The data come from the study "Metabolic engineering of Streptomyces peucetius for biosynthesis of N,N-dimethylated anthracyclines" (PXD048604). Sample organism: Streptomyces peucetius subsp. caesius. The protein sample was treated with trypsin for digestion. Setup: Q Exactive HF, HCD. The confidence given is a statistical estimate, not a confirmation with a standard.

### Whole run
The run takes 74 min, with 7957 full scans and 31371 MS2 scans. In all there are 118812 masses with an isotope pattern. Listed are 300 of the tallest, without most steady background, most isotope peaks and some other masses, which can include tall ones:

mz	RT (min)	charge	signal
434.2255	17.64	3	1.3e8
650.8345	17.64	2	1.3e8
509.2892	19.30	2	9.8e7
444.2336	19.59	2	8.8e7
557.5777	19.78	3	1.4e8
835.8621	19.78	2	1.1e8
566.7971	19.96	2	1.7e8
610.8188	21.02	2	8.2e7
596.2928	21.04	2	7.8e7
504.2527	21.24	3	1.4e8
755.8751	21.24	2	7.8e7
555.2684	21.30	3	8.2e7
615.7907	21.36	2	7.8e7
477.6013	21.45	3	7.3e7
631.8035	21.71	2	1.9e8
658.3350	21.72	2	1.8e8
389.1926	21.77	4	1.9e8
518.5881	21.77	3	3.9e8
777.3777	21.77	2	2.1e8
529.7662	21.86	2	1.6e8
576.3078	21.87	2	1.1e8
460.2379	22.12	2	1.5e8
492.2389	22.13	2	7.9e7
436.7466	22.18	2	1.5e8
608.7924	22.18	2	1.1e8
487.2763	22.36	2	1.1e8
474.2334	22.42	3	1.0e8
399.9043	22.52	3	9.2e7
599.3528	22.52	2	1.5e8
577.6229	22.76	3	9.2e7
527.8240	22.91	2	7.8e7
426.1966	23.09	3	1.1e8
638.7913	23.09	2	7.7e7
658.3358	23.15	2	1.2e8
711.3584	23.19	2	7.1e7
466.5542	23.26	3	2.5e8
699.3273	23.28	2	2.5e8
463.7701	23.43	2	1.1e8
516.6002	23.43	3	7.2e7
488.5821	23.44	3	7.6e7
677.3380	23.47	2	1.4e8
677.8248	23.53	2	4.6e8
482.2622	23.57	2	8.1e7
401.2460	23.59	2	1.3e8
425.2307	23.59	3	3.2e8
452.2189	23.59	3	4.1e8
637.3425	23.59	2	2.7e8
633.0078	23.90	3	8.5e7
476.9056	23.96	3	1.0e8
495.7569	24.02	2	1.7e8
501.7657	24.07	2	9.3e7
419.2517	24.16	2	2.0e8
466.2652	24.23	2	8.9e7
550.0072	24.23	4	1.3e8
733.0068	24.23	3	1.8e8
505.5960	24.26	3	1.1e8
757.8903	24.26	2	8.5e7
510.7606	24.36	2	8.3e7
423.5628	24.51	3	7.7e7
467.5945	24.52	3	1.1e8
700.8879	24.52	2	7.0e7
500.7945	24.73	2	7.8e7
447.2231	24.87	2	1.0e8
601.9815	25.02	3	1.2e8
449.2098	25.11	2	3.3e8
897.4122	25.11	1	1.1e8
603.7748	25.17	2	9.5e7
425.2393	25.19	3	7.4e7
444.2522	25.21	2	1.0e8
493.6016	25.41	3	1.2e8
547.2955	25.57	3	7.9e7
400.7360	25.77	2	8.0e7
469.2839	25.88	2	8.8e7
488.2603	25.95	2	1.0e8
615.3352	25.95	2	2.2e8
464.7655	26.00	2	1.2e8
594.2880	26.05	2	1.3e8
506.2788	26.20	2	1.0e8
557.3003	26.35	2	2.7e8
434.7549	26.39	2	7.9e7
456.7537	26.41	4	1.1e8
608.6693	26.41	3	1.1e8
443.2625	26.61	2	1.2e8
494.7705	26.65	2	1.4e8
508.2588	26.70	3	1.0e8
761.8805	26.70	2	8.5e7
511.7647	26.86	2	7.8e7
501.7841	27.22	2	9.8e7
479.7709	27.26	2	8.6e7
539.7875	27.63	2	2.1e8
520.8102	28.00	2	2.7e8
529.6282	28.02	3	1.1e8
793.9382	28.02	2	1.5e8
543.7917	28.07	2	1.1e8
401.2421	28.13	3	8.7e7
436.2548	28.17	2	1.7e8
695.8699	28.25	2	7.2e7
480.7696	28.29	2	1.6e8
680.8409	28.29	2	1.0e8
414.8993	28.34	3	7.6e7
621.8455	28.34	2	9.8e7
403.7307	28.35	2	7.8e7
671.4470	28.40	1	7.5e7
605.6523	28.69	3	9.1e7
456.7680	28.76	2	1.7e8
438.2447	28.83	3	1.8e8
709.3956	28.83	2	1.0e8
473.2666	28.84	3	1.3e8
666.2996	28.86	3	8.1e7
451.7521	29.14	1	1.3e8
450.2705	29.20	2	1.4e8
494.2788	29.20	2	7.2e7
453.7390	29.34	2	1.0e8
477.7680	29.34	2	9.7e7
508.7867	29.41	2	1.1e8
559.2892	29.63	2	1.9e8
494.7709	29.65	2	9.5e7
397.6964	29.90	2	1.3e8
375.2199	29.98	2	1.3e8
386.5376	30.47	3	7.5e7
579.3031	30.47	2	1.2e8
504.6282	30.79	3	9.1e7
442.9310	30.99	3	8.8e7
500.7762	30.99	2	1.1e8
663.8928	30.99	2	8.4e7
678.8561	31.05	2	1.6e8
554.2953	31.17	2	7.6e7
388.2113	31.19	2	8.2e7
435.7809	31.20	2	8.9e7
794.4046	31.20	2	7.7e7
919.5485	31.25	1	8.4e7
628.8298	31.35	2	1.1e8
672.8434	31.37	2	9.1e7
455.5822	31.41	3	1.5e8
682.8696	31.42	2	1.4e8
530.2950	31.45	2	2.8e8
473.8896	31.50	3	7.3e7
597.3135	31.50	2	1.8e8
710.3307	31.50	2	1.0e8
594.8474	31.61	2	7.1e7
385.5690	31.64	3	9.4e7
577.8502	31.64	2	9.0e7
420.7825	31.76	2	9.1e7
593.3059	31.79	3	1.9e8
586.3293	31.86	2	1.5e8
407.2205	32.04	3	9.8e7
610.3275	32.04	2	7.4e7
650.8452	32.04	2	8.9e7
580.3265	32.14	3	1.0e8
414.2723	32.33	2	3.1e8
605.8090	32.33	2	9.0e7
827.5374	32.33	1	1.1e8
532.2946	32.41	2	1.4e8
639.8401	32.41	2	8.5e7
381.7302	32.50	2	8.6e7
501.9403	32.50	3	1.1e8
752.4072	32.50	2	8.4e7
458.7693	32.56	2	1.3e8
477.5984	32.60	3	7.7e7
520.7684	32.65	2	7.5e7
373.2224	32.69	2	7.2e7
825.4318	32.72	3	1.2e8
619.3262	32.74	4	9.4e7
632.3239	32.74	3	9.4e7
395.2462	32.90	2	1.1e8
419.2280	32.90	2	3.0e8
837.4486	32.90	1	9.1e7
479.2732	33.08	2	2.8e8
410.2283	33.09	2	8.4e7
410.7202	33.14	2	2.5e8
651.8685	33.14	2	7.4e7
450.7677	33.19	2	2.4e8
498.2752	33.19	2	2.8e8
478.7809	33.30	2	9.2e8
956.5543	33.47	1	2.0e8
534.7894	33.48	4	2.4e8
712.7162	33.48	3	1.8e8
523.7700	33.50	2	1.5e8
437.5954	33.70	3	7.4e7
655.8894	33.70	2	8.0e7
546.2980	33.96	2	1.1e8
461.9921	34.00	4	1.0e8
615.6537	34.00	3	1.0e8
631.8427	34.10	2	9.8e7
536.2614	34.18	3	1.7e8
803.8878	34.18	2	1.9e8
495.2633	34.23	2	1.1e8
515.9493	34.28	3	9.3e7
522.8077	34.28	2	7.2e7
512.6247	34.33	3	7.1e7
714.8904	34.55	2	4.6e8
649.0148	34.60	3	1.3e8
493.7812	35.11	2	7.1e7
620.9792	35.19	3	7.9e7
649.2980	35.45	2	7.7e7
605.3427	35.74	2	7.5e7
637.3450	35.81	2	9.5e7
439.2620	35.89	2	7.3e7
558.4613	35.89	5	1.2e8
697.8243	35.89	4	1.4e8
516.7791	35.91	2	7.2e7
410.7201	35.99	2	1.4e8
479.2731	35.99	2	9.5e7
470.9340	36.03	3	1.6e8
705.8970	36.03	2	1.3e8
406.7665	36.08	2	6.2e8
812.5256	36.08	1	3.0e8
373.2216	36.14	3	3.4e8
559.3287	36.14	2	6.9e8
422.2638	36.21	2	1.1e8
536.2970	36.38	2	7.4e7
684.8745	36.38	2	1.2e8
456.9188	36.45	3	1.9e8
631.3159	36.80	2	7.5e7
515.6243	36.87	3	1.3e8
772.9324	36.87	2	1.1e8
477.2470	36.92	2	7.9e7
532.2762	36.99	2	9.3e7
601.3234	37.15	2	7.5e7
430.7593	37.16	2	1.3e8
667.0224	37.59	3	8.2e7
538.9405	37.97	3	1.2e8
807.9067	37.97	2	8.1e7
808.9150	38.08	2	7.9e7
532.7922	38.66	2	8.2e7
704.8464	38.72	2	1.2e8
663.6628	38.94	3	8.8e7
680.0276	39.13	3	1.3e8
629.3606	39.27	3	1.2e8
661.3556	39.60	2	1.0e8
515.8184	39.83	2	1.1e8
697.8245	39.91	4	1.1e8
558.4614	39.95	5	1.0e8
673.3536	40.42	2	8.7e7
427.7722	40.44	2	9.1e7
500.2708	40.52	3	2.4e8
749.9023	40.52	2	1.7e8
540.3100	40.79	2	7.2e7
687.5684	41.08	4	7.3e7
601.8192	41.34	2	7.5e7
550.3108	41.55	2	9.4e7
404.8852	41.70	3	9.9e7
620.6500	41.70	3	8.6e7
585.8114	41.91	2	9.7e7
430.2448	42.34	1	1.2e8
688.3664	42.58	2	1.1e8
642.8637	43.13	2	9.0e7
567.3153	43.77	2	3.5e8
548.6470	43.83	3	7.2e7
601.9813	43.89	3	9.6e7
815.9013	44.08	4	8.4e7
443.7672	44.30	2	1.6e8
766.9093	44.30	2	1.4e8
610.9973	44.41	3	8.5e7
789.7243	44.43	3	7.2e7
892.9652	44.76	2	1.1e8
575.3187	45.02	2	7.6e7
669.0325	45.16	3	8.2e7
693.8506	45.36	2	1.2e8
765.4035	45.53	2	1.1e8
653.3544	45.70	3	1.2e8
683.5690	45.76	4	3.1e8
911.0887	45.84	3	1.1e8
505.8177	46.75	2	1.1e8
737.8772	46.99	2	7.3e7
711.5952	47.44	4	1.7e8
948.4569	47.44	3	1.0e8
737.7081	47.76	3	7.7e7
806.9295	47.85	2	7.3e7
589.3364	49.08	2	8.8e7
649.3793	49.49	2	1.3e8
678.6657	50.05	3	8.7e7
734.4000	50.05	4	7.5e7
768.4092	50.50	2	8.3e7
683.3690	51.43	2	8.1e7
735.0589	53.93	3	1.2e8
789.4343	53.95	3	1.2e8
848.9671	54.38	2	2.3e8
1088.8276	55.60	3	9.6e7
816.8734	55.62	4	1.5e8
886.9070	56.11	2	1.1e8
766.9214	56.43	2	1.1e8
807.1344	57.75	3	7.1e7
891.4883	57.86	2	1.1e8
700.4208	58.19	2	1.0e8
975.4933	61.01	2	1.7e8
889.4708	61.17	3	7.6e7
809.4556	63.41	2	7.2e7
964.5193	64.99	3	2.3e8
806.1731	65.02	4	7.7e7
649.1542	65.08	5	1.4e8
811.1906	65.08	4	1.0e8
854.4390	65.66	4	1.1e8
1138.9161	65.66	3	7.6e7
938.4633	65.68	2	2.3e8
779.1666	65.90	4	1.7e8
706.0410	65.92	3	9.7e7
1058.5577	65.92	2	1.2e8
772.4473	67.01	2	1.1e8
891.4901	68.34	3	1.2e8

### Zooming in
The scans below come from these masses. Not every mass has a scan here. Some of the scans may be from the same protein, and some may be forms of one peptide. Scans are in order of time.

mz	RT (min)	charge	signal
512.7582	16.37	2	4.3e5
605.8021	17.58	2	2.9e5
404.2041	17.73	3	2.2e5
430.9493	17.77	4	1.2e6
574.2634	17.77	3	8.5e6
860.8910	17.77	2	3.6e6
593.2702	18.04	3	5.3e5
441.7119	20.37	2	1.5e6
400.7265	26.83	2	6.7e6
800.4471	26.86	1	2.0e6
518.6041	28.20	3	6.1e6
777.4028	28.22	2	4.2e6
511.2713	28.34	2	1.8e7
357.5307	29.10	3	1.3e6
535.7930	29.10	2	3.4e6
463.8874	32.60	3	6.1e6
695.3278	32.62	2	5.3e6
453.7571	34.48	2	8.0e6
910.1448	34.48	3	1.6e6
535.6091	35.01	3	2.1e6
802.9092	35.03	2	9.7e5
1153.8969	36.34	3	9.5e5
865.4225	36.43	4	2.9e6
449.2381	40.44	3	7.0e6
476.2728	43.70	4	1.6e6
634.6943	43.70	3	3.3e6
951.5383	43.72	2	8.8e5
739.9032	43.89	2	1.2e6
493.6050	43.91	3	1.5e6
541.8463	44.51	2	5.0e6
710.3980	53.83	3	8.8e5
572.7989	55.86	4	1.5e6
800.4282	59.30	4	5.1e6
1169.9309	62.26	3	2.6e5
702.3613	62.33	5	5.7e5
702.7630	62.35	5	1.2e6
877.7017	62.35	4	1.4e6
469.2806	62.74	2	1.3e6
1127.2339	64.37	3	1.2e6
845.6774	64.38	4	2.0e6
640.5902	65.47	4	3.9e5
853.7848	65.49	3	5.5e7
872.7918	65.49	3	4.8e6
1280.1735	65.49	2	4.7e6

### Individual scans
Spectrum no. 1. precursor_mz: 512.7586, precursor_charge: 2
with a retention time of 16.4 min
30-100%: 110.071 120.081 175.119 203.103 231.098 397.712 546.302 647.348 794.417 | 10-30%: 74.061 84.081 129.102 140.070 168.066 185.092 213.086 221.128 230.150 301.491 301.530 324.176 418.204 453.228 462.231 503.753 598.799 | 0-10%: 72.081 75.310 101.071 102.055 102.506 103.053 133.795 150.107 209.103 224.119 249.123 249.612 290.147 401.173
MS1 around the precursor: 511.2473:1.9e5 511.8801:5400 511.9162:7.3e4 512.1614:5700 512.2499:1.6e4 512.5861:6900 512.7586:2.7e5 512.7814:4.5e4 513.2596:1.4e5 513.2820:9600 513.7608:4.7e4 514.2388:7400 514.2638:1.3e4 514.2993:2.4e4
Peak labels: 175.12 [y1], 290.15 [y2], 418.20 [y3], 546.30 [y4], 647.35 [y5], 324.18 [y5²⁺], 794.42 [y6], 397.71 [y6²⁺], 462.23 [y7²⁺], 231.10 [b2], 453.23 [y7-H2O²⁺], 213.09 [b2-H2O], 74.06 [a1], 203.10 [a2], 503.75 [parent-H2O²⁺], 221.13 [int. FT-CO], 230.15 [int. TK], 249.12 [int. FT], 84.08 [imm(K-NH3)], 101.07 [imm(Q)], 102.06 [imm(E)], 120.08 [imm(F)]
Top candidate: TEFTKQDR
Match confidence: 99%

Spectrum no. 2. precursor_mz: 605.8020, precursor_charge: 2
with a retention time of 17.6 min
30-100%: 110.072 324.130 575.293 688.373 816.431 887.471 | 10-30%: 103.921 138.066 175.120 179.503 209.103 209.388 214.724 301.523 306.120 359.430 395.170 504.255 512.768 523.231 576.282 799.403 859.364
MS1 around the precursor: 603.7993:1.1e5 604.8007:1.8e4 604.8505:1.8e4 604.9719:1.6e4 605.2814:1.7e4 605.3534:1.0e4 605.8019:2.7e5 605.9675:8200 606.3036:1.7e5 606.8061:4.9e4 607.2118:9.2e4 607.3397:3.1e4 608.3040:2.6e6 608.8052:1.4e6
Peak labels: 175.12 [y1], 504.26 [y6], 575.29 [y7], 688.37 [y8], 816.43 [y9], 887.47 [y10], 512.77 [y11²⁺], 324.13 [b3], 395.17 [b4], 523.23 [b5], 799.40 [y9-NH3], 306.12 [b3-H2O], 209.10 [int. AH], 110.07 [imm(H)]
Top candidate: DAHAQIASGAGGR
Match confidence: 99%

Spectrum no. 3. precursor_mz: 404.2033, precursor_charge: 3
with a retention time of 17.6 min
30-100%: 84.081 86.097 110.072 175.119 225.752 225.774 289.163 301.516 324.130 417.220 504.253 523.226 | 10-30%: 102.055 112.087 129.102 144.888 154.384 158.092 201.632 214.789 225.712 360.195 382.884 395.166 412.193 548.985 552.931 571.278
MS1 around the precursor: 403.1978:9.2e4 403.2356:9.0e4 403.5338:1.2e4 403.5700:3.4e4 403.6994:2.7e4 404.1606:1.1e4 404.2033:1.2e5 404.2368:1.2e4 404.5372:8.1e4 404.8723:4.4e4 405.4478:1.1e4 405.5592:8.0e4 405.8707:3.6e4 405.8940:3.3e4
The same neutral mass as scan 2, in a different charge state and at about the same time. Recurring here: that scan's b3, b4, b5, y1 and y6.
Peak labels: 175.12 [y1], 289.16 [y3], 360.20 [y4], 417.22 [y5], 504.25 [y6], 324.13 [b3], 395.17 [b4], 523.23 [b5], 158.09 [y1-NH3], 86.10 [imm(L/I)], 110.07 [imm(H)], 112.09 [imm(R-NH3)]
Top candidate: DAHAQIASGAGGR
Match confidence: 99%

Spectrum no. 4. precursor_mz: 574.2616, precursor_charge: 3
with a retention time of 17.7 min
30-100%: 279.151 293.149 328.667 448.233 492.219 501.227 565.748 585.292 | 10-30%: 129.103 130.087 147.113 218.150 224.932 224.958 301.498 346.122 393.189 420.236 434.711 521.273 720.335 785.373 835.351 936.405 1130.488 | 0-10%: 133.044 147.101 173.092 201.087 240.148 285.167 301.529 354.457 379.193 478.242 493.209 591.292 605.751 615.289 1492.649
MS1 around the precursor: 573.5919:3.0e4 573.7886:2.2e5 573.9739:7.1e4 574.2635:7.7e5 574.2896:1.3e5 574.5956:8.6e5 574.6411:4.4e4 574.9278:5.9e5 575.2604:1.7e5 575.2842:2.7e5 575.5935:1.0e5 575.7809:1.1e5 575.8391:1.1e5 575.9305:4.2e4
Peak labels: 147.11 [y1], 218.15 [y2], 492.22 [y4], 591.29 [y5], 720.34 [y6], 936.41 [y8], 285.17 [b2], 448.23 [b3], 585.29 [b4], 293.15 [b4²⁺], 328.67 [b5²⁺], 785.37 [b6], 393.19 [b6²⁺], 501.23 [b8²⁺], 1130.49 [b9], 565.75 [b9²⁺], 615.29 [b10²⁺], 129.10 [y1-H2O], 130.09 [y1-NH3], 434.71 [b7-H2O²⁺], 420.24 [a3], 173.09 [int. AE-CO], 201.09 [int. AE], 133.04 [imm(C(cam))]
Top candidate: RQYHAETDEVC[Carbamidomethyl]NAK
Match confidence: 99%

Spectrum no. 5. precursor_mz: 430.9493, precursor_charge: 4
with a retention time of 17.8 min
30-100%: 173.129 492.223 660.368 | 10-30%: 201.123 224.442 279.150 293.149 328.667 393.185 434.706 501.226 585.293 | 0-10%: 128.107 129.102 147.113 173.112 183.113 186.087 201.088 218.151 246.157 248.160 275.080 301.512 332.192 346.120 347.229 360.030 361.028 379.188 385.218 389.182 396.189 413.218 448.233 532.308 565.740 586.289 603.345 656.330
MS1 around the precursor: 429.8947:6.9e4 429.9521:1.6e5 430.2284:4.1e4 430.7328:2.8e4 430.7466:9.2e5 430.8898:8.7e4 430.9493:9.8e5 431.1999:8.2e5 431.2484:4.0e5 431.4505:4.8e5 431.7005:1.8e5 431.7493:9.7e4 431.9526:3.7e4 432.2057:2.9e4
The same neutral mass as scan 4, at another charge and at about the same time. Recurring here: that scan's b4²⁺, b5²⁺, b6²⁺, b8²⁺, b9²⁺, y1, y2 and y4.
Peak labels: 147.11 [y1], 218.15 [y2], 332.19 [y3], 492.22 [y4], 448.23 [b3], 585.29 [b4], 293.15 [b4²⁺], 656.33 [b5], 328.67 [b5²⁺], 393.19 [b6²⁺], 501.23 [b8²⁺], 565.74 [b9²⁺], 129.10 [y1-H2O], 201.12 [y2-NH3], 434.71 [b7-H2O²⁺], 346.12 [int. C[Carbamidomethyl]NA]
Top candidate: RQYHAETDEVC[Carbamidomethyl]NAK
Match confidence: 99%
Probably co-isolated: TVGAGQVTK (2+), giving 248.16 [y2], 347.23 [y3], 532.31 [y5], 603.35 [y6], 660.37 [y7]

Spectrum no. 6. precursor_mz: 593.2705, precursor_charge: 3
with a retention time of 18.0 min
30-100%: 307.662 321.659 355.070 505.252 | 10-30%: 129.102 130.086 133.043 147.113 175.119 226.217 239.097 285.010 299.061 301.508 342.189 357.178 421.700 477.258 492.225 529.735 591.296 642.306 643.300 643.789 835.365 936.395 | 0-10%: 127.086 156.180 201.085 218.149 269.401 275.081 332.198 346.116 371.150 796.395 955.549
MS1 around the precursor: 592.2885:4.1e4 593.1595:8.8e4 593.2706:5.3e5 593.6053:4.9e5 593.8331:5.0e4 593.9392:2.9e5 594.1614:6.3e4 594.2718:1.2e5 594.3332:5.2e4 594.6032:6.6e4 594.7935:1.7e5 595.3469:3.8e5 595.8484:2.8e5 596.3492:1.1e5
Compared with scan 5, the neutral mass is about 57.02 Da heavier. Recurring here: that scan's y1, y2, y3 and y4. Shifted by that mass, divided by the ion's charge: scan 5's b3 to 505.25, b4 to 642.31, b4²⁺ to 321.66, b5²⁺ to 357.18, b6²⁺ to 421.70.
Peak labels: 147.11 [y1], 218.15 [y2], 332.20 [y3], 492.23 [y4], 591.30 [y5], 835.37 [y7], 936.40 [y8], 342.19 [b2], 505.25 [b3], 642.31 [b4], 321.66 [b4²⁺], 357.18 [b5²⁺], 421.70 [b6²⁺], 529.74 [b8²⁺], 643.79 [b10²⁺], 129.10 [y1-H2O], 130.09 [y1-NH3], 477.26 [a3], 275.08 [int. C[Carbamidomethyl]N], 346.12 [int. C[Carbamidomethyl]NA], 133.04 [imm(C(cam))]
Top candidate: [Carbamidomethyl]-RQYHAETDEVC[Carbamidomethyl]NAK
Match confidence: 70%
Other possibilities: something else (confidence 30%)

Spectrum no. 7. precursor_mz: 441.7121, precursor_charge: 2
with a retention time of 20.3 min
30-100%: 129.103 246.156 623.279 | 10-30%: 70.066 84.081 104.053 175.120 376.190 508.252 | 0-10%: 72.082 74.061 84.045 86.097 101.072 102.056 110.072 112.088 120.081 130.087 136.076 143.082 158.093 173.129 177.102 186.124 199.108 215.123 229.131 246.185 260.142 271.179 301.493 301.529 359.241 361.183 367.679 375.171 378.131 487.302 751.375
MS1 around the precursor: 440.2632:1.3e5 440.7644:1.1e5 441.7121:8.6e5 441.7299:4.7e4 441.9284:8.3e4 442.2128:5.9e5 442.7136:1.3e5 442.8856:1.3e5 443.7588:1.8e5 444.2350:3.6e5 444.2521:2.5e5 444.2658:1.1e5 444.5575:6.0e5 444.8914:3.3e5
Peak labels: 175.12 [y1], 246.16 [y2], 361.18 [y3], 508.25 [y4], 623.28 [y5], 751.38 [y6], 376.19 [y6²⁺], 260.14 [b2], 375.17 [b3], 158.09 [y1-NH3], 229.13 [y2-NH3], 367.68 [y6-NH3²⁺], 378.13 [int. DFD], 84.08 [imm(K-NH3)], 104.05 [imm(M)], 112.09 [imm(R-NH3)], 120.08 [imm(F)]
Top candidate: MKDFDAR
Match confidence: 99%
From: ABC transporter ATP-binding protein (OGH68_14380, A0ABY6I6B7)

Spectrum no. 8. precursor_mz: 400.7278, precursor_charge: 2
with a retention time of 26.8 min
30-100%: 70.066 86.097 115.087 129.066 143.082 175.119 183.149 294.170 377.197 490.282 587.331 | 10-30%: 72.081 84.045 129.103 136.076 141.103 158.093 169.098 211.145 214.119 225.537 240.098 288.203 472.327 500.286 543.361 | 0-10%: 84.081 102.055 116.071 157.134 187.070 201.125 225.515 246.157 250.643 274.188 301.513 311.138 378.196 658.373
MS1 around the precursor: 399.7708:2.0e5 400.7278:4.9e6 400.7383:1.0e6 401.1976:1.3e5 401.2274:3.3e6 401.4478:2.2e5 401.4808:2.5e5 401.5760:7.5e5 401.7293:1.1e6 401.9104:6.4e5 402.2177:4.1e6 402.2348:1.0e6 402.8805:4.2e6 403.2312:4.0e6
Peak labels: 175.12 [y1], 246.16 [y2], 377.20 [y3], 490.28 [y4], 587.33 [y5], 294.17 [y5²⁺], 658.37 [y6], 143.08 [b2], 214.12 [b3], 158.09 [y1-NH3], 115.09 [a2], 141.10 [int. AP-CO], 169.10 [int. AP], 183.15 [int. PL-CO], 211.15 [int. PL], 70.07 [imm(P)], 86.10 [imm(L/I)]
Top candidate: AAAPLMAR
Match confidence: 99%

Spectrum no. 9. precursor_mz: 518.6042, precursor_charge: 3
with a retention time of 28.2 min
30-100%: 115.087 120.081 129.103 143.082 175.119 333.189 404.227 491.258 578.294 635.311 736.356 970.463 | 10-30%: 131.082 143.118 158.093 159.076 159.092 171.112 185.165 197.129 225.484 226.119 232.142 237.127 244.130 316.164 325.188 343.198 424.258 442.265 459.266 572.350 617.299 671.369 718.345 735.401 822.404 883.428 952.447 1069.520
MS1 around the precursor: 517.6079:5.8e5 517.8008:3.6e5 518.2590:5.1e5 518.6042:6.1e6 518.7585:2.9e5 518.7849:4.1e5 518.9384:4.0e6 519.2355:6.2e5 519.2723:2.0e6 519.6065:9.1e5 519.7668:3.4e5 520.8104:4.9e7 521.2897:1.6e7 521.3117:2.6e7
Peak labels: 175.12 [y1], 232.14 [y2], 333.19 [y3], 404.23 [y4], 491.26 [y5], 578.29 [y6], 635.31 [y7], 736.36 [y8], 883.43 [y9], 970.46 [y10], 1069.52 [y11], 143.08 [b2], 671.37 [b7], 158.09 [y1-NH3], 316.16 [y3-NH3], 237.13 [y5-H2O²⁺], 617.30 [y7-H2O], 718.35 [y8-H2O], 952.45 [y10-H2O], 115.09 [a2], 131.08 [int. TG-CO], 143.12 [int. AV-CO], 159.08 [int. TG], 171.11 [int. AV], 244.13 [int. DK], 343.20 [int. VDK], 442.27 [int. VDKV], 120.08 [imm(F)]
Top candidate: AAVDKVSFTGSSATGR
Match confidence: 99%

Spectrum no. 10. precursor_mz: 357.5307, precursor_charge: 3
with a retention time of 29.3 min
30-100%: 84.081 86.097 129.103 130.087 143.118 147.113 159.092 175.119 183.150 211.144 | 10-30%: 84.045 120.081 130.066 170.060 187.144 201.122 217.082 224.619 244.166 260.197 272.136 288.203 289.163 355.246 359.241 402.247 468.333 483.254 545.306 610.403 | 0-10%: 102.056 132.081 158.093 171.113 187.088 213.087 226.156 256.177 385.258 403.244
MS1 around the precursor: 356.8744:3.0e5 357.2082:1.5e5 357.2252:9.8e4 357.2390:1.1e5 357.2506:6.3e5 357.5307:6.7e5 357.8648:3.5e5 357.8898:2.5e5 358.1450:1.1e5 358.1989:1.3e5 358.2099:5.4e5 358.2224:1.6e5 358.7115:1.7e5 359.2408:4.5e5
Peak labels: 175.12 [y1], 289.16 [y2], 402.25 [y3], 226.16 [b2], 483.25 [b5], 158.09 [y1-NH3], 272.14 [y2-NH3], 84.08 [imm(K-NH3)], 86.10 [imm(L/I)], 159.09 [imm(W)]
Top candidate: KPDAAWLNR
Match confidence: 99%
From: ABC transporter ATP-binding protein (OGH68_14380, A0ABY6I6B7)

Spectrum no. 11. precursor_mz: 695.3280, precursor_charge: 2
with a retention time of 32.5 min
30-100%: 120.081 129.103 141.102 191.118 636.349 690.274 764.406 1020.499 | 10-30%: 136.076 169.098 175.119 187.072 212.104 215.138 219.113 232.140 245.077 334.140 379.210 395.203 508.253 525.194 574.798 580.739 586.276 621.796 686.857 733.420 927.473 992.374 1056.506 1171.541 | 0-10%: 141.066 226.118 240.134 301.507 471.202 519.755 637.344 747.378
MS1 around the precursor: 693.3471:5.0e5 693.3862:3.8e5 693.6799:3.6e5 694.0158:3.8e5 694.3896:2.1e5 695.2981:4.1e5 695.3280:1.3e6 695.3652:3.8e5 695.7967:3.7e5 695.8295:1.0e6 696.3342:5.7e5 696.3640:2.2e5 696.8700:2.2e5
Peak labels: 175.12 [y1], 232.14 [y2], 379.21 [y3], 508.25 [y4], 636.35 [y5], 764.41 [y6], 927.47 [y7], 1056.51 [y8], 1171.54 [y9], 586.28 [y9²⁺], 621.80 [y10²⁺], 219.11 [b2], 334.14 [b3], 747.38 [y6-NH3], 519.76 [y8-H2O²⁺], 191.12 [a2], 187.07 [int. AD], 245.08 [int. DE], 120.08 [imm(F)], 136.08 [imm(Y)]
Top candidate: FADEYQKEFGR
Match confidence: 99%

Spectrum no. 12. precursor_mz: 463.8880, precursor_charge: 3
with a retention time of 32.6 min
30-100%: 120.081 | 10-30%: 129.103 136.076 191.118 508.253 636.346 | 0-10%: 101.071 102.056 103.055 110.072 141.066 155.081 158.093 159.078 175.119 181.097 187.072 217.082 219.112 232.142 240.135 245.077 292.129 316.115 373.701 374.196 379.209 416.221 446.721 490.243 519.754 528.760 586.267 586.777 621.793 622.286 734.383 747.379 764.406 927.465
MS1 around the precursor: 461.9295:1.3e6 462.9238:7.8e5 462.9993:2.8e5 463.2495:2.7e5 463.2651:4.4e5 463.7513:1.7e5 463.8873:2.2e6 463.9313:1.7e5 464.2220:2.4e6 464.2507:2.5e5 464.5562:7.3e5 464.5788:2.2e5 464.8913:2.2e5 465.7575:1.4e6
The same neutral mass as scan 11, at another charge and at about the same time. The peaks in common include that scan's y2, y3, y4, y5, y6, y7, y9²⁺ and y10²⁺.
Peak labels: 175.12 [y1], 232.14 [y2], 379.21 [y3], 508.25 [y4], 636.35 [y5], 764.41 [y6], 927.47 [y7], 528.76 [y8²⁺], 586.27 [y9²⁺], 621.79 [y10²⁺], 219.11 [b2], 158.09 [y1-NH3], 490.24 [y4-H2O], 747.38 [y6-NH3], 373.70 [y6-H2O²⁺], 374.20 [y6-NH3²⁺], 519.75 [y8-H2O²⁺], 191.12 [a2], 159.08 [int. AD-CO], 187.07 [int. AD], 217.08 [int. DE-CO], 245.08 [int. DE], 292.13 [int. YQ], 316.12 [int. ADE], 101.07 [imm(Q)], 102.06 [imm(E)], 120.08 [imm(F)], 136.08 [imm(Y)]
Top candidate: FADEYQKEFGR
Match confidence: 99%

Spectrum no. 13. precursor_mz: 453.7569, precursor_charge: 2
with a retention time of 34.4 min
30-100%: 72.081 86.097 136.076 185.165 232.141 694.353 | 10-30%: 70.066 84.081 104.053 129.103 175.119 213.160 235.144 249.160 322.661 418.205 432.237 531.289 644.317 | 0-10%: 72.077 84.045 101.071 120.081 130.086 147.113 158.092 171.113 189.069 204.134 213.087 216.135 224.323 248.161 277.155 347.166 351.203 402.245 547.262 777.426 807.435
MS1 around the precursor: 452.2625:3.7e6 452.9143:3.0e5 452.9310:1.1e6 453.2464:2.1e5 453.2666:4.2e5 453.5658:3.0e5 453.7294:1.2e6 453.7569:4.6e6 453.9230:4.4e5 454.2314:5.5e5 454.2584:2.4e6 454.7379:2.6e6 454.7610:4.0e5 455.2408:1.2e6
Peak labels: 175.12 [y1], 232.14 [y2], 347.17 [y3], 418.21 [y4], 531.29 [y5], 694.35 [y6], 807.44 [y7], 213.16 [b2], 158.09 [y1-NH3], 185.17 [a2], 249.16 [int. LY-CO], 277.16 [int. LY], 72.08 [imm(V)], 86.10 [imm(L/I)], 136.08 [imm(Y)]
Top candidate: VLYLADGR
Match confidence: 99%
From: ABC transporter ATP-binding protein (OGH68_14380, A0ABY6I6B7)

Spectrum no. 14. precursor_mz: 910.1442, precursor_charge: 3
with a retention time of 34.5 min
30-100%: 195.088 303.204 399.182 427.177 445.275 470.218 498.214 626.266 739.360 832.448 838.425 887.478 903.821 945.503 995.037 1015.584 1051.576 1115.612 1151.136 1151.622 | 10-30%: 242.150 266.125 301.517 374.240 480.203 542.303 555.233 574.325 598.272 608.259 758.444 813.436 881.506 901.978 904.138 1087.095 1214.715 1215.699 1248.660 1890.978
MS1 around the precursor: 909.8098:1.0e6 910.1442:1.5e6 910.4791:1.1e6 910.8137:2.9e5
Peak labels: 303.20 [y3], 374.24 [y4], 445.28 [y5], 574.33 [y6], 758.44 [y8], 887.48 [y9], 1015.58 [y10], 1214.72 [y12], 901.98 [y19²⁺], 945.50 [y20²⁺], 995.04 [y21²⁺], 1051.58 [y22²⁺], 1087.10 [y23²⁺], 1115.61 [y24²⁺], 1151.14 [y25²⁺], 813.44 [y26³⁺], 832.45 [y27³⁺], 427.18 [b4], 498.21 [b5], 555.23 [b6], 626.27 [b7], 739.36 [b8], 838.43 [b9], 480.20 [b5-H2O], 608.26 [b7-H2O], 598.27 [b14-H2O²⁺], 399.18 [a4], 470.22 [a5], 903.82 [parent-H2O³⁺], 904.14 [parent-NH3³⁺], 195.09 [int. GH], 242.15 [int. GAI], 266.13 [int. GHA]
Top candidate: TMGHAGAIVSGSSGTAQAKKEALEAAGVK picked at isotope +1
Match confidence: 99%

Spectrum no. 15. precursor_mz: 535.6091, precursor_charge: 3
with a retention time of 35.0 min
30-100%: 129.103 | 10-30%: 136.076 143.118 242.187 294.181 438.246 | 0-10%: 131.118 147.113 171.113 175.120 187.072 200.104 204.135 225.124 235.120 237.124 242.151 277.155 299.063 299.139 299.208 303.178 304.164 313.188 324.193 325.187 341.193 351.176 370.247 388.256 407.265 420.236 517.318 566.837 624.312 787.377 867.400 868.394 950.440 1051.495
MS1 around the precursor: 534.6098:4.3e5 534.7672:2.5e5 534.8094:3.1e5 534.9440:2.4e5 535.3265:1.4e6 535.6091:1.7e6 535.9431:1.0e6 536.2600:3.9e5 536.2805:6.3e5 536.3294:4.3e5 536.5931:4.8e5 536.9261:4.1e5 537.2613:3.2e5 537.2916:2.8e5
Peak labels: 147.11 [y1], 204.14 [y2], 341.19 [y3], 438.25 [y4], 624.31 [y6], 787.38 [y7], 950.44 [y8], 1051.50 [y9], 242.15 [b2], 313.19 [b3], 129.10 [y1-H2O], 420.24 [y4-H2O], 225.12 [b2-NH3], 200.10 [int. AAG], 136.08 [imm(Y)]
Top candidate: IQAAGITYYADPHGK
Match confidence: 99%

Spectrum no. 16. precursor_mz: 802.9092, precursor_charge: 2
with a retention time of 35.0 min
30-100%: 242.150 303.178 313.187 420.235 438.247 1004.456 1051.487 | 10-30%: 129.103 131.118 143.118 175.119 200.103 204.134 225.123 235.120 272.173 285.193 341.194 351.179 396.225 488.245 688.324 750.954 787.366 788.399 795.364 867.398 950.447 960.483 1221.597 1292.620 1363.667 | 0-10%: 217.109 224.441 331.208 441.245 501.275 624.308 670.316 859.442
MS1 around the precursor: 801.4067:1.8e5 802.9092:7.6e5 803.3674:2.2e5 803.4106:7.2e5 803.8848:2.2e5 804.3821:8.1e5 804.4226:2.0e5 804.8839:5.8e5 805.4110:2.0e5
The same neutral mass as scan 15, at another charge and at about the same time. Recurring here: that scan's b3, y2, y3, y4, y6, y7, y8 and y9.
Peak labels: 204.13 [y2], 341.19 [y3], 438.25 [y4], 624.31 [y6], 787.37 [y7], 950.45 [y8], 1051.49 [y9], 1221.60 [y11], 1292.62 [y12], 1363.67 [y13], 242.15 [b2], 313.19 [b3], 441.25 [b5], 129.10 [y1-H2O], 420.24 [y4-H2O], 225.12 [b2-NH3], 285.19 [a3], 200.10 [int. QA], 235.12 [int. PH]
Top candidate: IQAAGITYYADPHGK
Match confidence: 99%

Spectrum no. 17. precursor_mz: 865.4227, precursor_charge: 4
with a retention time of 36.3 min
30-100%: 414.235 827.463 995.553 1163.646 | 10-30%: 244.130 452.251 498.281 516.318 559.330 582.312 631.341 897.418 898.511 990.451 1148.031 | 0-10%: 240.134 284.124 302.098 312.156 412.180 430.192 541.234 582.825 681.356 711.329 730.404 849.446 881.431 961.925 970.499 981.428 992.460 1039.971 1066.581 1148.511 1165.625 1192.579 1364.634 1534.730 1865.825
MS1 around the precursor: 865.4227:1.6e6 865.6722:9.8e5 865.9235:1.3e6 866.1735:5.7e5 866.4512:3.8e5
Peak labels: 516.32 [y5], 631.34 [y6], 730.40 [y7], 827.46 [y8], 414.24 [y8²⁺], 898.51 [y9], 995.55 [y10], 498.28 [y10²⁺], 1066.58 [y11], 1163.65 [y12], 302.10 [b3], 430.19 [b4], 881.43 [b8], 1192.58 [b11], 711.33 [b13²⁺], 1534.73 [b14], 897.42 [b17²⁺], 961.93 [b18²⁺], 990.45 [b19²⁺], 1039.97 [b20²⁺], 1148.03 [b22²⁺], 1364.63 [b27²⁺], 681.36 [y14-H2O²⁺], 412.18 [b4-H2O], 981.43 [b19-H2O²⁺], 240.13 [int. APA], 244.13 [int. DK], 284.12 [int. DPA], 312.16 [int. PVD], 452.25 [int. KPPE]
Top candidate: DADKPPEKPVDNDISGDEGVTDPAPAPVDAQAVK picked at isotope +1
Match confidence: 99%

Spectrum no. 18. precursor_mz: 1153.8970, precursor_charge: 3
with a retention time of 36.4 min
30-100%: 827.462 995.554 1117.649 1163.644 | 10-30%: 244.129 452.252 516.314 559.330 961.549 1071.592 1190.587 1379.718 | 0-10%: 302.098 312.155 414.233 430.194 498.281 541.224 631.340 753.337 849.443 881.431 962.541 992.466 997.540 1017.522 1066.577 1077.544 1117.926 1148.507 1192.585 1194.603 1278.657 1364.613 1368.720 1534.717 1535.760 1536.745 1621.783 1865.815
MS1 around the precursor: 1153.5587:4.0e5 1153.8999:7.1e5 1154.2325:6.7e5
Peak labels: 516.31 [y5], 631.34 [y6], 827.46 [y8], 414.23 [y8²⁺], 995.55 [y10], 498.28 [y10²⁺], 1066.58 [y11], 1163.64 [y12], 1278.66 [y13], 1379.72 [y14], 302.10 [b3], 430.19 [b4], 753.34 [b7], 881.43 [b8], 1077.54 [b10], 1192.59 [b11], 1534.72 [b14], 1621.78 [b15], 1364.61 [b27²⁺], 244.13 [int. DK], 312.16 [int. PVD], 452.25 [int. KPPE], 541.22 [int. PVDND]
Top candidate: DADKPPEKPVDNDISGDEGVTDPAPAPVDAQAVK picked at isotope +2
Match confidence: 95%

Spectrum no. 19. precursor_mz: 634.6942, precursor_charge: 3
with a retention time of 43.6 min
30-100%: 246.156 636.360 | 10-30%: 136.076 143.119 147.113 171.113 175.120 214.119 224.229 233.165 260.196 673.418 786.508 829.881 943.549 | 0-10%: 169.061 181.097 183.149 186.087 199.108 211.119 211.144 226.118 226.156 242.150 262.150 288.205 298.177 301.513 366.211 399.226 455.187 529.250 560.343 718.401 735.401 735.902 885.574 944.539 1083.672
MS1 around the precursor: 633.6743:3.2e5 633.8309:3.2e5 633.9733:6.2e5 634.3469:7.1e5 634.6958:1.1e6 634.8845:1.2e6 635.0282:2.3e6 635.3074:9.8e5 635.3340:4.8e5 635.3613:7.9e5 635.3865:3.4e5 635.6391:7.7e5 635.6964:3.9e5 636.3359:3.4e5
Peak labels: 147.11 [y1], 260.20 [y2], 718.40 [y6], 943.55 [y8], 366.21 [b7²⁺], 233.17 [a2]
Top candidate: IFKDAGVEVPKTIDELK
Match confidence: 90%

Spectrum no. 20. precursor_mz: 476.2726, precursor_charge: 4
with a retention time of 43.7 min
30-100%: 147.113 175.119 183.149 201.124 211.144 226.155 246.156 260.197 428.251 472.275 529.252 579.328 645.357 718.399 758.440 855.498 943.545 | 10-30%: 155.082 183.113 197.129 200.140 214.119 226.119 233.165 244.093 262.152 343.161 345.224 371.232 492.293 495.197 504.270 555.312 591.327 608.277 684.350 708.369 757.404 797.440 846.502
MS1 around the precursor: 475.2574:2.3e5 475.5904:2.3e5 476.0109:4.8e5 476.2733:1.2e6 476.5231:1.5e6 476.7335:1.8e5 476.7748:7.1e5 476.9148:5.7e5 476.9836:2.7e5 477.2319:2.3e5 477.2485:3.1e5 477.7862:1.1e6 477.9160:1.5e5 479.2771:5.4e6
Same neutral mass as scan 19, at another charge and at about the same time. The peaks in common include that scan's y1, y2, y6 and y8.
Peak labels: 147.11 [y1], 260.20 [y2], 504.27 [y4], 718.40 [y6], 846.50 [y7], 943.55 [y8], 472.28 [y8²⁺], 757.40 [b14²⁺], 371.23 [y3-H2O], 233.17 [a2], 244.09 [int. DAG], 343.16 [int. DAGV], 555.31 [int. PKTID]
Top candidate: IFKDAGVEVPKTIDELK
Match confidence: 90%

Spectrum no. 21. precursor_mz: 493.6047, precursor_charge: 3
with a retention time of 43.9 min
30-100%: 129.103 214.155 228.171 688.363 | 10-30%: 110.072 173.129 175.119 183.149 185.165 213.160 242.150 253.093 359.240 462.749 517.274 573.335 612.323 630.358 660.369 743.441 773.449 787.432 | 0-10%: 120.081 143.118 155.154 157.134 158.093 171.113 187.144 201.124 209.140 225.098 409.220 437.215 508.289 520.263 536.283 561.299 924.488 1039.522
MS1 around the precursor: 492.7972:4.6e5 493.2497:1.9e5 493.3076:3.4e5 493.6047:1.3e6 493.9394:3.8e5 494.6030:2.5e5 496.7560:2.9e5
Peak labels: 175.12 [y1], 359.24 [y3], 573.34 [y5], 688.36 [y6], 787.43 [y7], 924.49 [y8], 462.75 [y8²⁺], 1039.52 [y9], 520.26 [y9²⁺], 612.32 [y11²⁺], 158.09 [y1-NH3], 129.10 [a1], 228.17 [a2], 143.12 [int. VA-CO], 171.11 [int. VA], 225.10 [int. DH-CO], 253.09 [int. DH], 437.22 [int. ALDH], 110.07 [imm(H)]
Top candidate: [Carbamidomethyl]-VVALDHVDVDIAR
Match confidence: 70%
Other possibilities: something else (confidence 30%)
From: ABC transporter ATP-binding protein (OGH68_14380, A0ABY6I6B7), if the peptide is right

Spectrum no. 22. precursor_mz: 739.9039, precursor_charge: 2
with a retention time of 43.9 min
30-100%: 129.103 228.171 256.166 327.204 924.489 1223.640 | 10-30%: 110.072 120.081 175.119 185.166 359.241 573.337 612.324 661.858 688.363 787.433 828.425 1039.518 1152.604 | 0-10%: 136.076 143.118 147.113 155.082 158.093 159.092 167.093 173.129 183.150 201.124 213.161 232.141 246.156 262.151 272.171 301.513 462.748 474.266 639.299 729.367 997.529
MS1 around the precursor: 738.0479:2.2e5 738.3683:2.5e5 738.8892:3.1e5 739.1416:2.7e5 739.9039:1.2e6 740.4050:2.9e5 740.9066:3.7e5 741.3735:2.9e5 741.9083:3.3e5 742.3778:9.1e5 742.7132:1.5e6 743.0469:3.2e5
Peak labels: 175.12 [y1], 246.16 [y2], 359.24 [y3], 474.27 [y4], 573.34 [y5], 688.36 [y6], 787.43 [y7], 924.49 [y8], 462.75 [y8²⁺], 1039.52 [y9], 1152.60 [y10], 1223.64 [y11], 612.32 [y11²⁺], 661.86 [y12²⁺], 256.17 [b2], 327.20 [b3], 158.09 [y1-NH3], 129.10 [a1], 228.17 [a2], 110.07 [imm(H)]
Top candidate: [Carbamidomethyl]-VVALDHVDVDIAR
Match confidence: 85%
Other possibilities: something else (confidence 15%)
From: ABC transporter ATP-binding protein (OGH68_14380, A0ABY6I6B7)

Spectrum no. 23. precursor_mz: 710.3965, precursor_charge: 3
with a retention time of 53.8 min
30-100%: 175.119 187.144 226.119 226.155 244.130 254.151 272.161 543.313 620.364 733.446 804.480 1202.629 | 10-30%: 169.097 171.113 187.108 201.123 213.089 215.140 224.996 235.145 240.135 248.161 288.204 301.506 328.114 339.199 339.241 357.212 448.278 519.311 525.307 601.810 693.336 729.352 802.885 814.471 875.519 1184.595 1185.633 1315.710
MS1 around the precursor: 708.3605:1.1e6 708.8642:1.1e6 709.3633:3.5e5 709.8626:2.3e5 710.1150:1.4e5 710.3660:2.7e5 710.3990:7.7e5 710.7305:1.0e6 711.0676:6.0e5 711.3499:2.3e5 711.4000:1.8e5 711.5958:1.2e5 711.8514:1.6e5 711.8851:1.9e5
Peak labels: 248.16 [y2], 448.28 [y4], 519.31 [y5], 620.36 [y6], 733.45 [y7], 804.48 [y8], 875.52 [y9], 1202.63 [y12], 1315.71 [y13], 171.11 [b2], 272.16 [b3], 814.47 [b8], 254.15 [b3-H2O], 169.10 [int. SV-H2O], 187.11 [int. SV], 187.14 [int. TL-CO], 201.12 [int. LS], 213.09 [int. PD], 215.14 [int. TL], 244.13 [int. DK], 328.11 [int. PDD], 339.24 [int. KLP], 357.21 [int. DKL]
Top candidate: LGTLSVDKLPDDAALTASLTK
Match confidence: 99%

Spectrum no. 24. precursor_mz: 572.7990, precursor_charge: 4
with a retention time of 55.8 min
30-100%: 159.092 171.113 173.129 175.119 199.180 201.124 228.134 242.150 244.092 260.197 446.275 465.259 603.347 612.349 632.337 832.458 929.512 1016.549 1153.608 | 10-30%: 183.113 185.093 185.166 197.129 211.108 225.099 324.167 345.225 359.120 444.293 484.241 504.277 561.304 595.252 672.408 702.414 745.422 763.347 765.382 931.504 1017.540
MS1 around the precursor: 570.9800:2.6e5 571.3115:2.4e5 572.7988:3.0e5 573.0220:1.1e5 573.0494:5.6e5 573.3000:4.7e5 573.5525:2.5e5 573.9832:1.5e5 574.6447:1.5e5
Peak labels: 260.20 [y2], 446.28 [y3], 561.30 [y4], 632.34 [y5], 745.42 [y6], 832.46 [y7], 929.51 [y8], 465.26 [y8²⁺], 1016.55 [y9], 1153.61 [y10], 242.15 [b3], 171.11 [int. GL], 173.13 [int. SL-CO], 183.11 [int. SL-H2O], 185.09 [int. SP], 201.12 [int. SL], 225.10 [int. HS], 228.13 [int. LN], 244.09 [int. NE], 324.17 [int. VHS], 359.12 [int. NED], 484.24 [int. PSLAD], 159.09 [imm(W)]
Top candidate: AGLLNEDVHSVHSPSLADWLK
Match confidence: 99%

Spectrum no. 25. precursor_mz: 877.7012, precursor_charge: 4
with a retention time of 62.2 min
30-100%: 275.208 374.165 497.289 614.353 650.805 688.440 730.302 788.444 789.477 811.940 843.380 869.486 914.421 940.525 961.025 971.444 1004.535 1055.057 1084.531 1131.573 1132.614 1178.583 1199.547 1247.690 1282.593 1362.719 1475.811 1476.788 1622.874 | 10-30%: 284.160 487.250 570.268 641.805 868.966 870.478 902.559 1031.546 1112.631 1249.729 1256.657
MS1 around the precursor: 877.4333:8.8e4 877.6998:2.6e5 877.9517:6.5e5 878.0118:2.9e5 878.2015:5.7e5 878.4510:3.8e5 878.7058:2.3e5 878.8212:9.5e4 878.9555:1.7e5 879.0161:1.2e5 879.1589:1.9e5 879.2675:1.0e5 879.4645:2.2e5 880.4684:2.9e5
Peak labels: 275.21 [y2], 688.44 [y6], 789.48 [y7], 902.56 [y8], 1247.69 [y11], 1362.72 [y12], 1475.81 [y13], 1622.87 [y14], 811.94 [y14²⁺], 961.03 [y17²⁺], 1004.54 [y18²⁺], 1055.06 [y19²⁺], 570.27 [b5], 730.30 [b6], 843.38 [b7], 914.42 [b8], 971.44 [b9], 1084.53 [b10], 1199.55 [b11], 650.81 [b12²⁺], 284.16 [b3-H2O], 1282.59 [b12-H2O], 641.81 [b12-H2O²⁺], 374.17 [int. TSGQ]
Top candidate: STLMHC[Carbamidomethyl]LAGLDTVTSGQIFLDDTEITGLKDKK
Match confidence: 99%
From: ABC transporter ATP-binding protein (OGH68_14380, A0ABY6I6B7)

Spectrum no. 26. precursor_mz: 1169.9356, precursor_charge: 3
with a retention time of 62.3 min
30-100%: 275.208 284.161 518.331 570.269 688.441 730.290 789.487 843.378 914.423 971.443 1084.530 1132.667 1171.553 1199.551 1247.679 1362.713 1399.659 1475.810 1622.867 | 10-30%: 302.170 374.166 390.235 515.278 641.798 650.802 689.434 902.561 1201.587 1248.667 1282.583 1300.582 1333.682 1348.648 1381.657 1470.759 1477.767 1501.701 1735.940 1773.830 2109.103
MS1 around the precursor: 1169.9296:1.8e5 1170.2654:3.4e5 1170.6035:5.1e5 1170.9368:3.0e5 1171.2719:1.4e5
Same neutral mass as scan 25, at another charge and at about the same time. Shared peaks include that scan's y2, y6, y7, y8, y11, y12, y13 and y14.
Peak labels: 275.21 [y2], 390.24 [y3], 518.33 [y4], 688.44 [y6], 789.49 [y7], 902.56 [y8], 1132.67 [y10], 1247.68 [y11], 1362.71 [y12], 1475.81 [y13], 1622.87 [y14], 1735.94 [y15], 2109.10 [y19], 302.17 [b3], 570.27 [b5], 730.29 [b6], 843.38 [b7], 914.42 [b8], 971.44 [b9], 1084.53 [b10], 1199.55 [b11], 1300.58 [b12], 650.80 [b12²⁺], 1399.66 [b13], 284.16 [b3-H2O], 1282.58 [b12-H2O], 641.80 [b12-H2O²⁺], 1381.66 [b13-H2O], 1171.55 [a11], 374.17 [int. TSGQ]
Top candidate: STLMHC[Carbamidomethyl]LAGLDTVTSGQIFLDDTEITGLKDKK
Match confidence: 99%
From: ABC transporter ATP-binding protein (OGH68_14380, A0ABY6I6B7)

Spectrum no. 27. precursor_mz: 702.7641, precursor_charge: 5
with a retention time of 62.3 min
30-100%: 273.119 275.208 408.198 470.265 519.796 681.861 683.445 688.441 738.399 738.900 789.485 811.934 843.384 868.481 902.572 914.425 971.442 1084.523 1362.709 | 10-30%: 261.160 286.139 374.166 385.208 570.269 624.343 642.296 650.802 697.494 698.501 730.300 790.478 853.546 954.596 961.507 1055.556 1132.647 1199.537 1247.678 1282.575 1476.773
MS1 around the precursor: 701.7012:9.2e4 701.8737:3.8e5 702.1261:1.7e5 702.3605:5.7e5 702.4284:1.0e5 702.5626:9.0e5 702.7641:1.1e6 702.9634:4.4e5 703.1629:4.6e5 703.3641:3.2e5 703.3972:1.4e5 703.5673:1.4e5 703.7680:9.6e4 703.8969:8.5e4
Peak labels: 275.21 [y2], 688.44 [y6], 789.49 [y7], 902.57 [y8], 1132.65 [y10], 1247.68 [y11], 624.34 [y11²⁺], 1362.71 [y12], 681.86 [y12²⁺], 738.40 [y13²⁺], 811.93 [y14²⁺], 868.48 [y15²⁺], 570.27 [b5], 730.30 [b6], 843.38 [b7], 914.43 [b8], 971.44 [b9], 1084.52 [b10], 1199.54 [b11], 650.80 [b12²⁺], 1282.58 [b12-H2O], 261.16 [int. IF], 273.12 [int. SGQ], 286.14 [int. GLD], 374.17 [int. TSGQ], 738.90 [y13²⁺+i]
Top candidate: STLMHC[Carbamidomethyl]LAGLDTVTSGQIFLDDTEITGLKDKK picked at isotope +2
Match confidence: 80%
Other possibilities: STLMHC[Carbamidomethyl]LAGLDTVTSGQ[Deamidated]IFLDDTEITGLKDKK picked at isotope +1 (confidence 15%)
From: ABC transporter ATP-binding protein (OGH68_14380, A0ABY6I6B7)

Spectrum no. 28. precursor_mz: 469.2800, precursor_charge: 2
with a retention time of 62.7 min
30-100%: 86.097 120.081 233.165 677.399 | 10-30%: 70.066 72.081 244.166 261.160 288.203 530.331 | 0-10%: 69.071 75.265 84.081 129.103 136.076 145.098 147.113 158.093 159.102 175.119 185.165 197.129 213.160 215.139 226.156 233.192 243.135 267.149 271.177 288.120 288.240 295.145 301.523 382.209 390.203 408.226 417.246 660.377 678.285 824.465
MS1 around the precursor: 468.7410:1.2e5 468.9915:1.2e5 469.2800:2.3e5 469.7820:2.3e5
Peak labels: 175.12 [y1], 288.20 [y2], 417.25 [y3], 530.33 [y4], 677.40 [y5], 824.47 [y6], 261.16 [b2], 408.23 [b3], 158.09 [y1-NH3], 271.18 [y2-NH3], 660.38 [y5-NH3], 233.17 [a2], 215.14 [int. LE-CO], 243.14 [int. LE], 267.15 [int. FF-CO], 295.15 [int. FF], 390.20 [int. FLE], 86.10 [imm(L/I)], 120.08 [imm(F)]
Top candidate: IFFLELR
Match confidence: 99%

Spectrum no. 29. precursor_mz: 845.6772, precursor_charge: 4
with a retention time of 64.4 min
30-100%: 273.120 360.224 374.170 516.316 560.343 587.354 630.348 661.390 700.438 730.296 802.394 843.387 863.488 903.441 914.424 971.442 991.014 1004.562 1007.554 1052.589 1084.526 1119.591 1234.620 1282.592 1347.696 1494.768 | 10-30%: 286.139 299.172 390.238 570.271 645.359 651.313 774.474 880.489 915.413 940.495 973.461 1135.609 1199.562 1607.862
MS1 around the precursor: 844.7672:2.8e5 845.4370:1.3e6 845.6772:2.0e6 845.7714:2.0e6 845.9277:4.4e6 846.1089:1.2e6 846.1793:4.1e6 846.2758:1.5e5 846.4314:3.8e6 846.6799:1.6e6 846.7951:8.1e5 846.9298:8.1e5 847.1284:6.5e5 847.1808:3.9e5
Compared with scan 25, the neutral mass is about 128.10 Da lighter. Recurring here: scan 25's b5, b6, b7, b8, b9, b10 and b11. Moved by the same mass: that scan's y6 to 560.34 (y5 here), y7 to 661.39 (y6 here), y8 to 774.47 (y7 here), y11 to 1119.59 (y10 here), y12 to 1234.62 (y11 here).
Peak labels: 390.24 [y3], 560.34 [y5], 661.39 [y6], 774.47 [y7], 1004.56 [y9], 1119.59 [y10], 1234.62 [y11], 1347.70 [y12], 1494.77 [y13], 1607.86 [y14], 940.50 [y17²⁺], 991.01 [y18²⁺], 570.27 [b5], 730.30 [b6], 843.39 [b7], 914.42 [b8], 971.44 [b9], 1084.53 [b10], 1199.56 [b11], 1282.59 [b12-H2O], 273.12 [int. SGQ], 286.14 [int. GLD], 299.17 [int. GQI], 374.17 [int. TSGQ]
Top candidate: STLMHC[Carbamidomethyl]LAGLDTVTSGQIFLDDTEITGLKDK
Match confidence: 99%
From: ABC transporter ATP-binding protein (OGH68_14380, A0ABY6I6B7)

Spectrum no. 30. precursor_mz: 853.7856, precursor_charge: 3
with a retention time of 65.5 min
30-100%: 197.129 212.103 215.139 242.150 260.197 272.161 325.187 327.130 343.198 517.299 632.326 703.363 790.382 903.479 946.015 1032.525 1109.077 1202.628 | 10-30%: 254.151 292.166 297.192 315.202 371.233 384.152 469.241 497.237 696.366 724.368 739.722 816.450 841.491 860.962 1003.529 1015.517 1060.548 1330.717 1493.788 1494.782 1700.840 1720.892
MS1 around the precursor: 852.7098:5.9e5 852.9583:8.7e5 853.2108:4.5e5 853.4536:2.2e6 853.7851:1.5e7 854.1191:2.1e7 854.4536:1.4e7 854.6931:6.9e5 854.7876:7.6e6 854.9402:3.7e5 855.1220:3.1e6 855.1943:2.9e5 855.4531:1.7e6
Peak labels: 260.20 [y2], 517.30 [y5], 632.33 [y6], 703.36 [y7], 816.45 [y8], 903.48 [y9], 1032.53 [y10], 1202.63 [y12], 1330.72 [y13], 1493.79 [y14], 860.96 [y17²⁺], 946.02 [y19²⁺], 1003.53 [y20²⁺], 1060.55 [y21²⁺], 1109.08 [y22²⁺], 242.15 [b3], 343.20 [b4], 371.23 [y3-H2O], 325.19 [b4-H2O], 315.20 [a4], 197.13 [int. LT-H2O], 212.10 [int. PN], 215.14 [int. LT], 254.15 [int. GLT-H2O], 272.16 [int. GLT], 292.17 [int. YK], 327.13 [int. PND], 384.15 [int. PNDG], 497.24 [int. PNDGL], 1494.78 [y14+i]
Top candidate: AGLTPNDGLGGIYKGLESLADGAEIK
Match confidence: 99%

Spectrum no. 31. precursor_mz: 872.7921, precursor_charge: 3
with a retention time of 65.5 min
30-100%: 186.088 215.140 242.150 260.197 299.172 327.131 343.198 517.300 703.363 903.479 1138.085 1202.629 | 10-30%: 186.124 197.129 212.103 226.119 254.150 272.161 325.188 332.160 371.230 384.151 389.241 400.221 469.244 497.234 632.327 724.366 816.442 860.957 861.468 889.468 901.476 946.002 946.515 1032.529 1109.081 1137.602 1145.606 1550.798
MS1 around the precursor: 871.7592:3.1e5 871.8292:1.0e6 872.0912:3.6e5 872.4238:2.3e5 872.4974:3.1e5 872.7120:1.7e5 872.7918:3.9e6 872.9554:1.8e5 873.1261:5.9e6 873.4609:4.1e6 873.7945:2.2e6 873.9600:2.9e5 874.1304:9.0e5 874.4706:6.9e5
Against scan 30, this peptide measures about 57.02 Da heavier. The peaks in common include scan 30's y2, y5, y6, y7, y8, y9, y10 and y12. Shifted by that mass, divided by the ion's charge: that scan's y14 to 1550.80, y17²⁺ to 889.47.
Peak labels: 260.20 [y2], 389.24 [y3], 517.30 [y5], 632.33 [y6], 703.36 [y7], 816.44 [y8], 903.48 [y9], 1032.53 [y10], 1145.61 [y11], 1202.63 [y12], 1550.80 [y14], 860.96 [y16²⁺], 889.47 [y17²⁺], 946.00 [y18²⁺], 242.15 [b3], 343.20 [b4], 371.23 [y3-H2O], 325.19 [b4-H2O], 197.13 [int. LT-H2O], 212.10 [int. PN], 215.14 [int. LT], 254.15 [int. GLT-H2O], 272.16 [int. GLT], 327.13 [int. PND], 384.15 [int. PNDG], 497.23 [int. PNDGL]
Top candidate: AGLTPNDGLGGIYK[Carbamidomethyl]GLESLADGAEIK
Match confidence: 55%
Other possibilities: [Carbamidomethyl]-AGLTPNDGLGGIYKGLESLADGAEIK (confidence 15%); something else (confidence 30%)

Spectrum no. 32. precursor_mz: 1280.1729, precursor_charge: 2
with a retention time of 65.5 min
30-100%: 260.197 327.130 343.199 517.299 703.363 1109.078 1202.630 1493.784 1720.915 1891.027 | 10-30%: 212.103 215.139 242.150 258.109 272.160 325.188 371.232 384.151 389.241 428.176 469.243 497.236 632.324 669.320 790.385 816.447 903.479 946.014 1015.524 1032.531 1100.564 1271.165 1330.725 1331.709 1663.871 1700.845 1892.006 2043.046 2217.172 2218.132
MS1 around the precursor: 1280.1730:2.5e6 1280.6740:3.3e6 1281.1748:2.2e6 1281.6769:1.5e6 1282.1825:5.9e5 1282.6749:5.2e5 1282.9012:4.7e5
Same neutral mass as scan 30, in a different charge state and at about the same time. The peaks in common include that scan's y8, y9, y10, y12, y13, y14, y19²⁺ and y22²⁺.
Peak labels: 260.20 [y2], 389.24 [y3], 517.30 [y5], 632.32 [y6], 703.36 [y7], 816.45 [y8], 903.48 [y9], 1032.53 [y10], 1202.63 [y12], 1330.73 [y13], 1493.78 [y14], 1720.92 [y17], 1891.03 [y19], 946.01 [y19²⁺], 1109.08 [y22²⁺], 242.15 [b3], 343.20 [b4], 669.32 [b7], 2043.05 [b21], 371.23 [y3-H2O], 1100.56 [y22-NH3²⁺], 325.19 [b4-H2O], 1271.17 [parent-H2O²⁺], 212.10 [int. PN], 215.14 [int. LT], 258.11 [int. GAE], 272.16 [int. GLT], 327.13 [int. PND], 384.15 [int. PNDG], 428.18 [int. TPND], 497.24 [int. PNDGL]
Top candidate: AGLTPNDGLGGIYKGLESLADGAEIK
Match confidence: 99%

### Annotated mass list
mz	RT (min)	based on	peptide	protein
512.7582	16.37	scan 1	TEFTKQDR	-
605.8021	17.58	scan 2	DAHAQIASGAGGR	-
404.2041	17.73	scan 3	DAHAQIASGAGGR	-
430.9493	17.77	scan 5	RQYHAETDEVC[Carbamidomethyl]NAK	-
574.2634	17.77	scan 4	RQYHAETDEVC[Carbamidomethyl]NAK	-
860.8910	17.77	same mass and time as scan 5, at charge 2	RQYHAETDEVC[Carbamidomethyl]NAK	-
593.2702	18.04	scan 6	[Carbamidomethyl]-RQYHAETDEVC[Carbamidomethyl]NAK (uncertain)	-
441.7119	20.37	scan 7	MKDFDAR	ABC transporter ATP-binding protein (A0ABY6I6B7)
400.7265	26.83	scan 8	AAAPLMAR	-
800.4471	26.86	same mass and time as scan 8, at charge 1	AAAPLMAR	-
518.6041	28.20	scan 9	AAVDKVSFTGSSATGR	-
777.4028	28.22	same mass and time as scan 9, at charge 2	AAVDKVSFTGSSATGR	-
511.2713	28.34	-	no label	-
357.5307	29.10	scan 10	KPDAAWLNR	ABC transporter ATP-binding protein (A0ABY6I6B7)
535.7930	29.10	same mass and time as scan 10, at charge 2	KPDAAWLNR	ABC transporter ATP-binding protein (A0ABY6I6B7)
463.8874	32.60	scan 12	FADEYQKEFGR	-
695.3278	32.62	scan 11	FADEYQKEFGR	-
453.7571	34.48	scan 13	VLYLADGR	ABC transporter ATP-binding protein (A0ABY6I6B7)
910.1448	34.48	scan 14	TMGHAGAIVSGSSGTAQAKKEALEAAGVK picked at isotope +1	-
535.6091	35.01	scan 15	IQAAGITYYADPHGK	-
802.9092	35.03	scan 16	IQAAGITYYADPHGK	-
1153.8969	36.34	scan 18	DADKPPEKPVDNDISGDEGVTDPAPAPVDAQAVK picked at isotope +2	-
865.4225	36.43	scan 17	DADKPPEKPVDNDISGDEGVTDPAPAPVDAQAVK picked at isotope +1	-
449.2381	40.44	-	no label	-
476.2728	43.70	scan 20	IFKDAGVEVPKTIDELK	-
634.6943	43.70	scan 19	IFKDAGVEVPKTIDELK	-
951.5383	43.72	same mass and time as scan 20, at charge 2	IFKDAGVEVPKTIDELK	-
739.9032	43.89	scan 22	[Carbamidomethyl]-VVALDHVDVDIAR	ABC transporter ATP-binding protein (A0ABY6I6B7)
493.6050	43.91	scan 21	[Carbamidomethyl]-VVALDHVDVDIAR (uncertain)	ABC transporter ATP-binding protein (A0ABY6I6B7), if the peptide is right
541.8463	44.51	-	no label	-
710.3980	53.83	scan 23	LGTLSVDKLPDDAALTASLTK	-
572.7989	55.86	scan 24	AGLLNEDVHSVHSPSLADWLK	-
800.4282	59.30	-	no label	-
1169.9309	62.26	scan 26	STLMHC[Carbamidomethyl]LAGLDTVTSGQIFLDDTEITGLKDKK	ABC transporter ATP-binding protein (A0ABY6I6B7)
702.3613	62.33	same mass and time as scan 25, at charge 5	STLMHC[Carbamidomethyl]LAGLDTVTSGQIFLDDTEITGLKDKK	ABC transporter ATP-binding protein (A0ABY6I6B7)
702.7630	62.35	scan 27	STLMHC[Carbamidomethyl]LAGLDTVTSGQIFLDDTEITGLKDKK picked at isotope +2 (uncertain)	ABC transporter ATP-binding protein (A0ABY6I6B7)
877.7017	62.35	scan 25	STLMHC[Carbamidomethyl]LAGLDTVTSGQIFLDDTEITGLKDKK	ABC transporter ATP-binding protein (A0ABY6I6B7)
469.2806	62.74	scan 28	IFFLELR	-
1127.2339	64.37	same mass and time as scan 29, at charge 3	STLMHC[Carbamidomethyl]LAGLDTVTSGQIFLDDTEITGLKDK	ABC transporter ATP-binding protein (A0ABY6I6B7)
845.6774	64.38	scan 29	STLMHC[Carbamidomethyl]LAGLDTVTSGQIFLDDTEITGLKDK	ABC transporter ATP-binding protein (A0ABY6I6B7)
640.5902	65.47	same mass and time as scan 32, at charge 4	AGLTPNDGLGGIYKGLESLADGAEIK	-
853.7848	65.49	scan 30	AGLTPNDGLGGIYKGLESLADGAEIK	-
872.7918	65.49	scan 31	AGLTPNDGLGGIYK[Carbamidomethyl]GLESLADGAEIK (uncertain)	-
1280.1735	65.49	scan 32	AGLTPNDGLGGIYKGLESLADGAEIK	-

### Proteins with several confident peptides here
- Scans 7, 10, 13, 22, 25, 26, 27 and 29: 6 peptides of ABC transporter ATP-binding protein (OGH68_14380, A0ABY6I6B7). These scans cover residues 37-49, 64-95, 133-141, 228-235 and 252-258 of its 262 residues. Scan 21 may belong here too.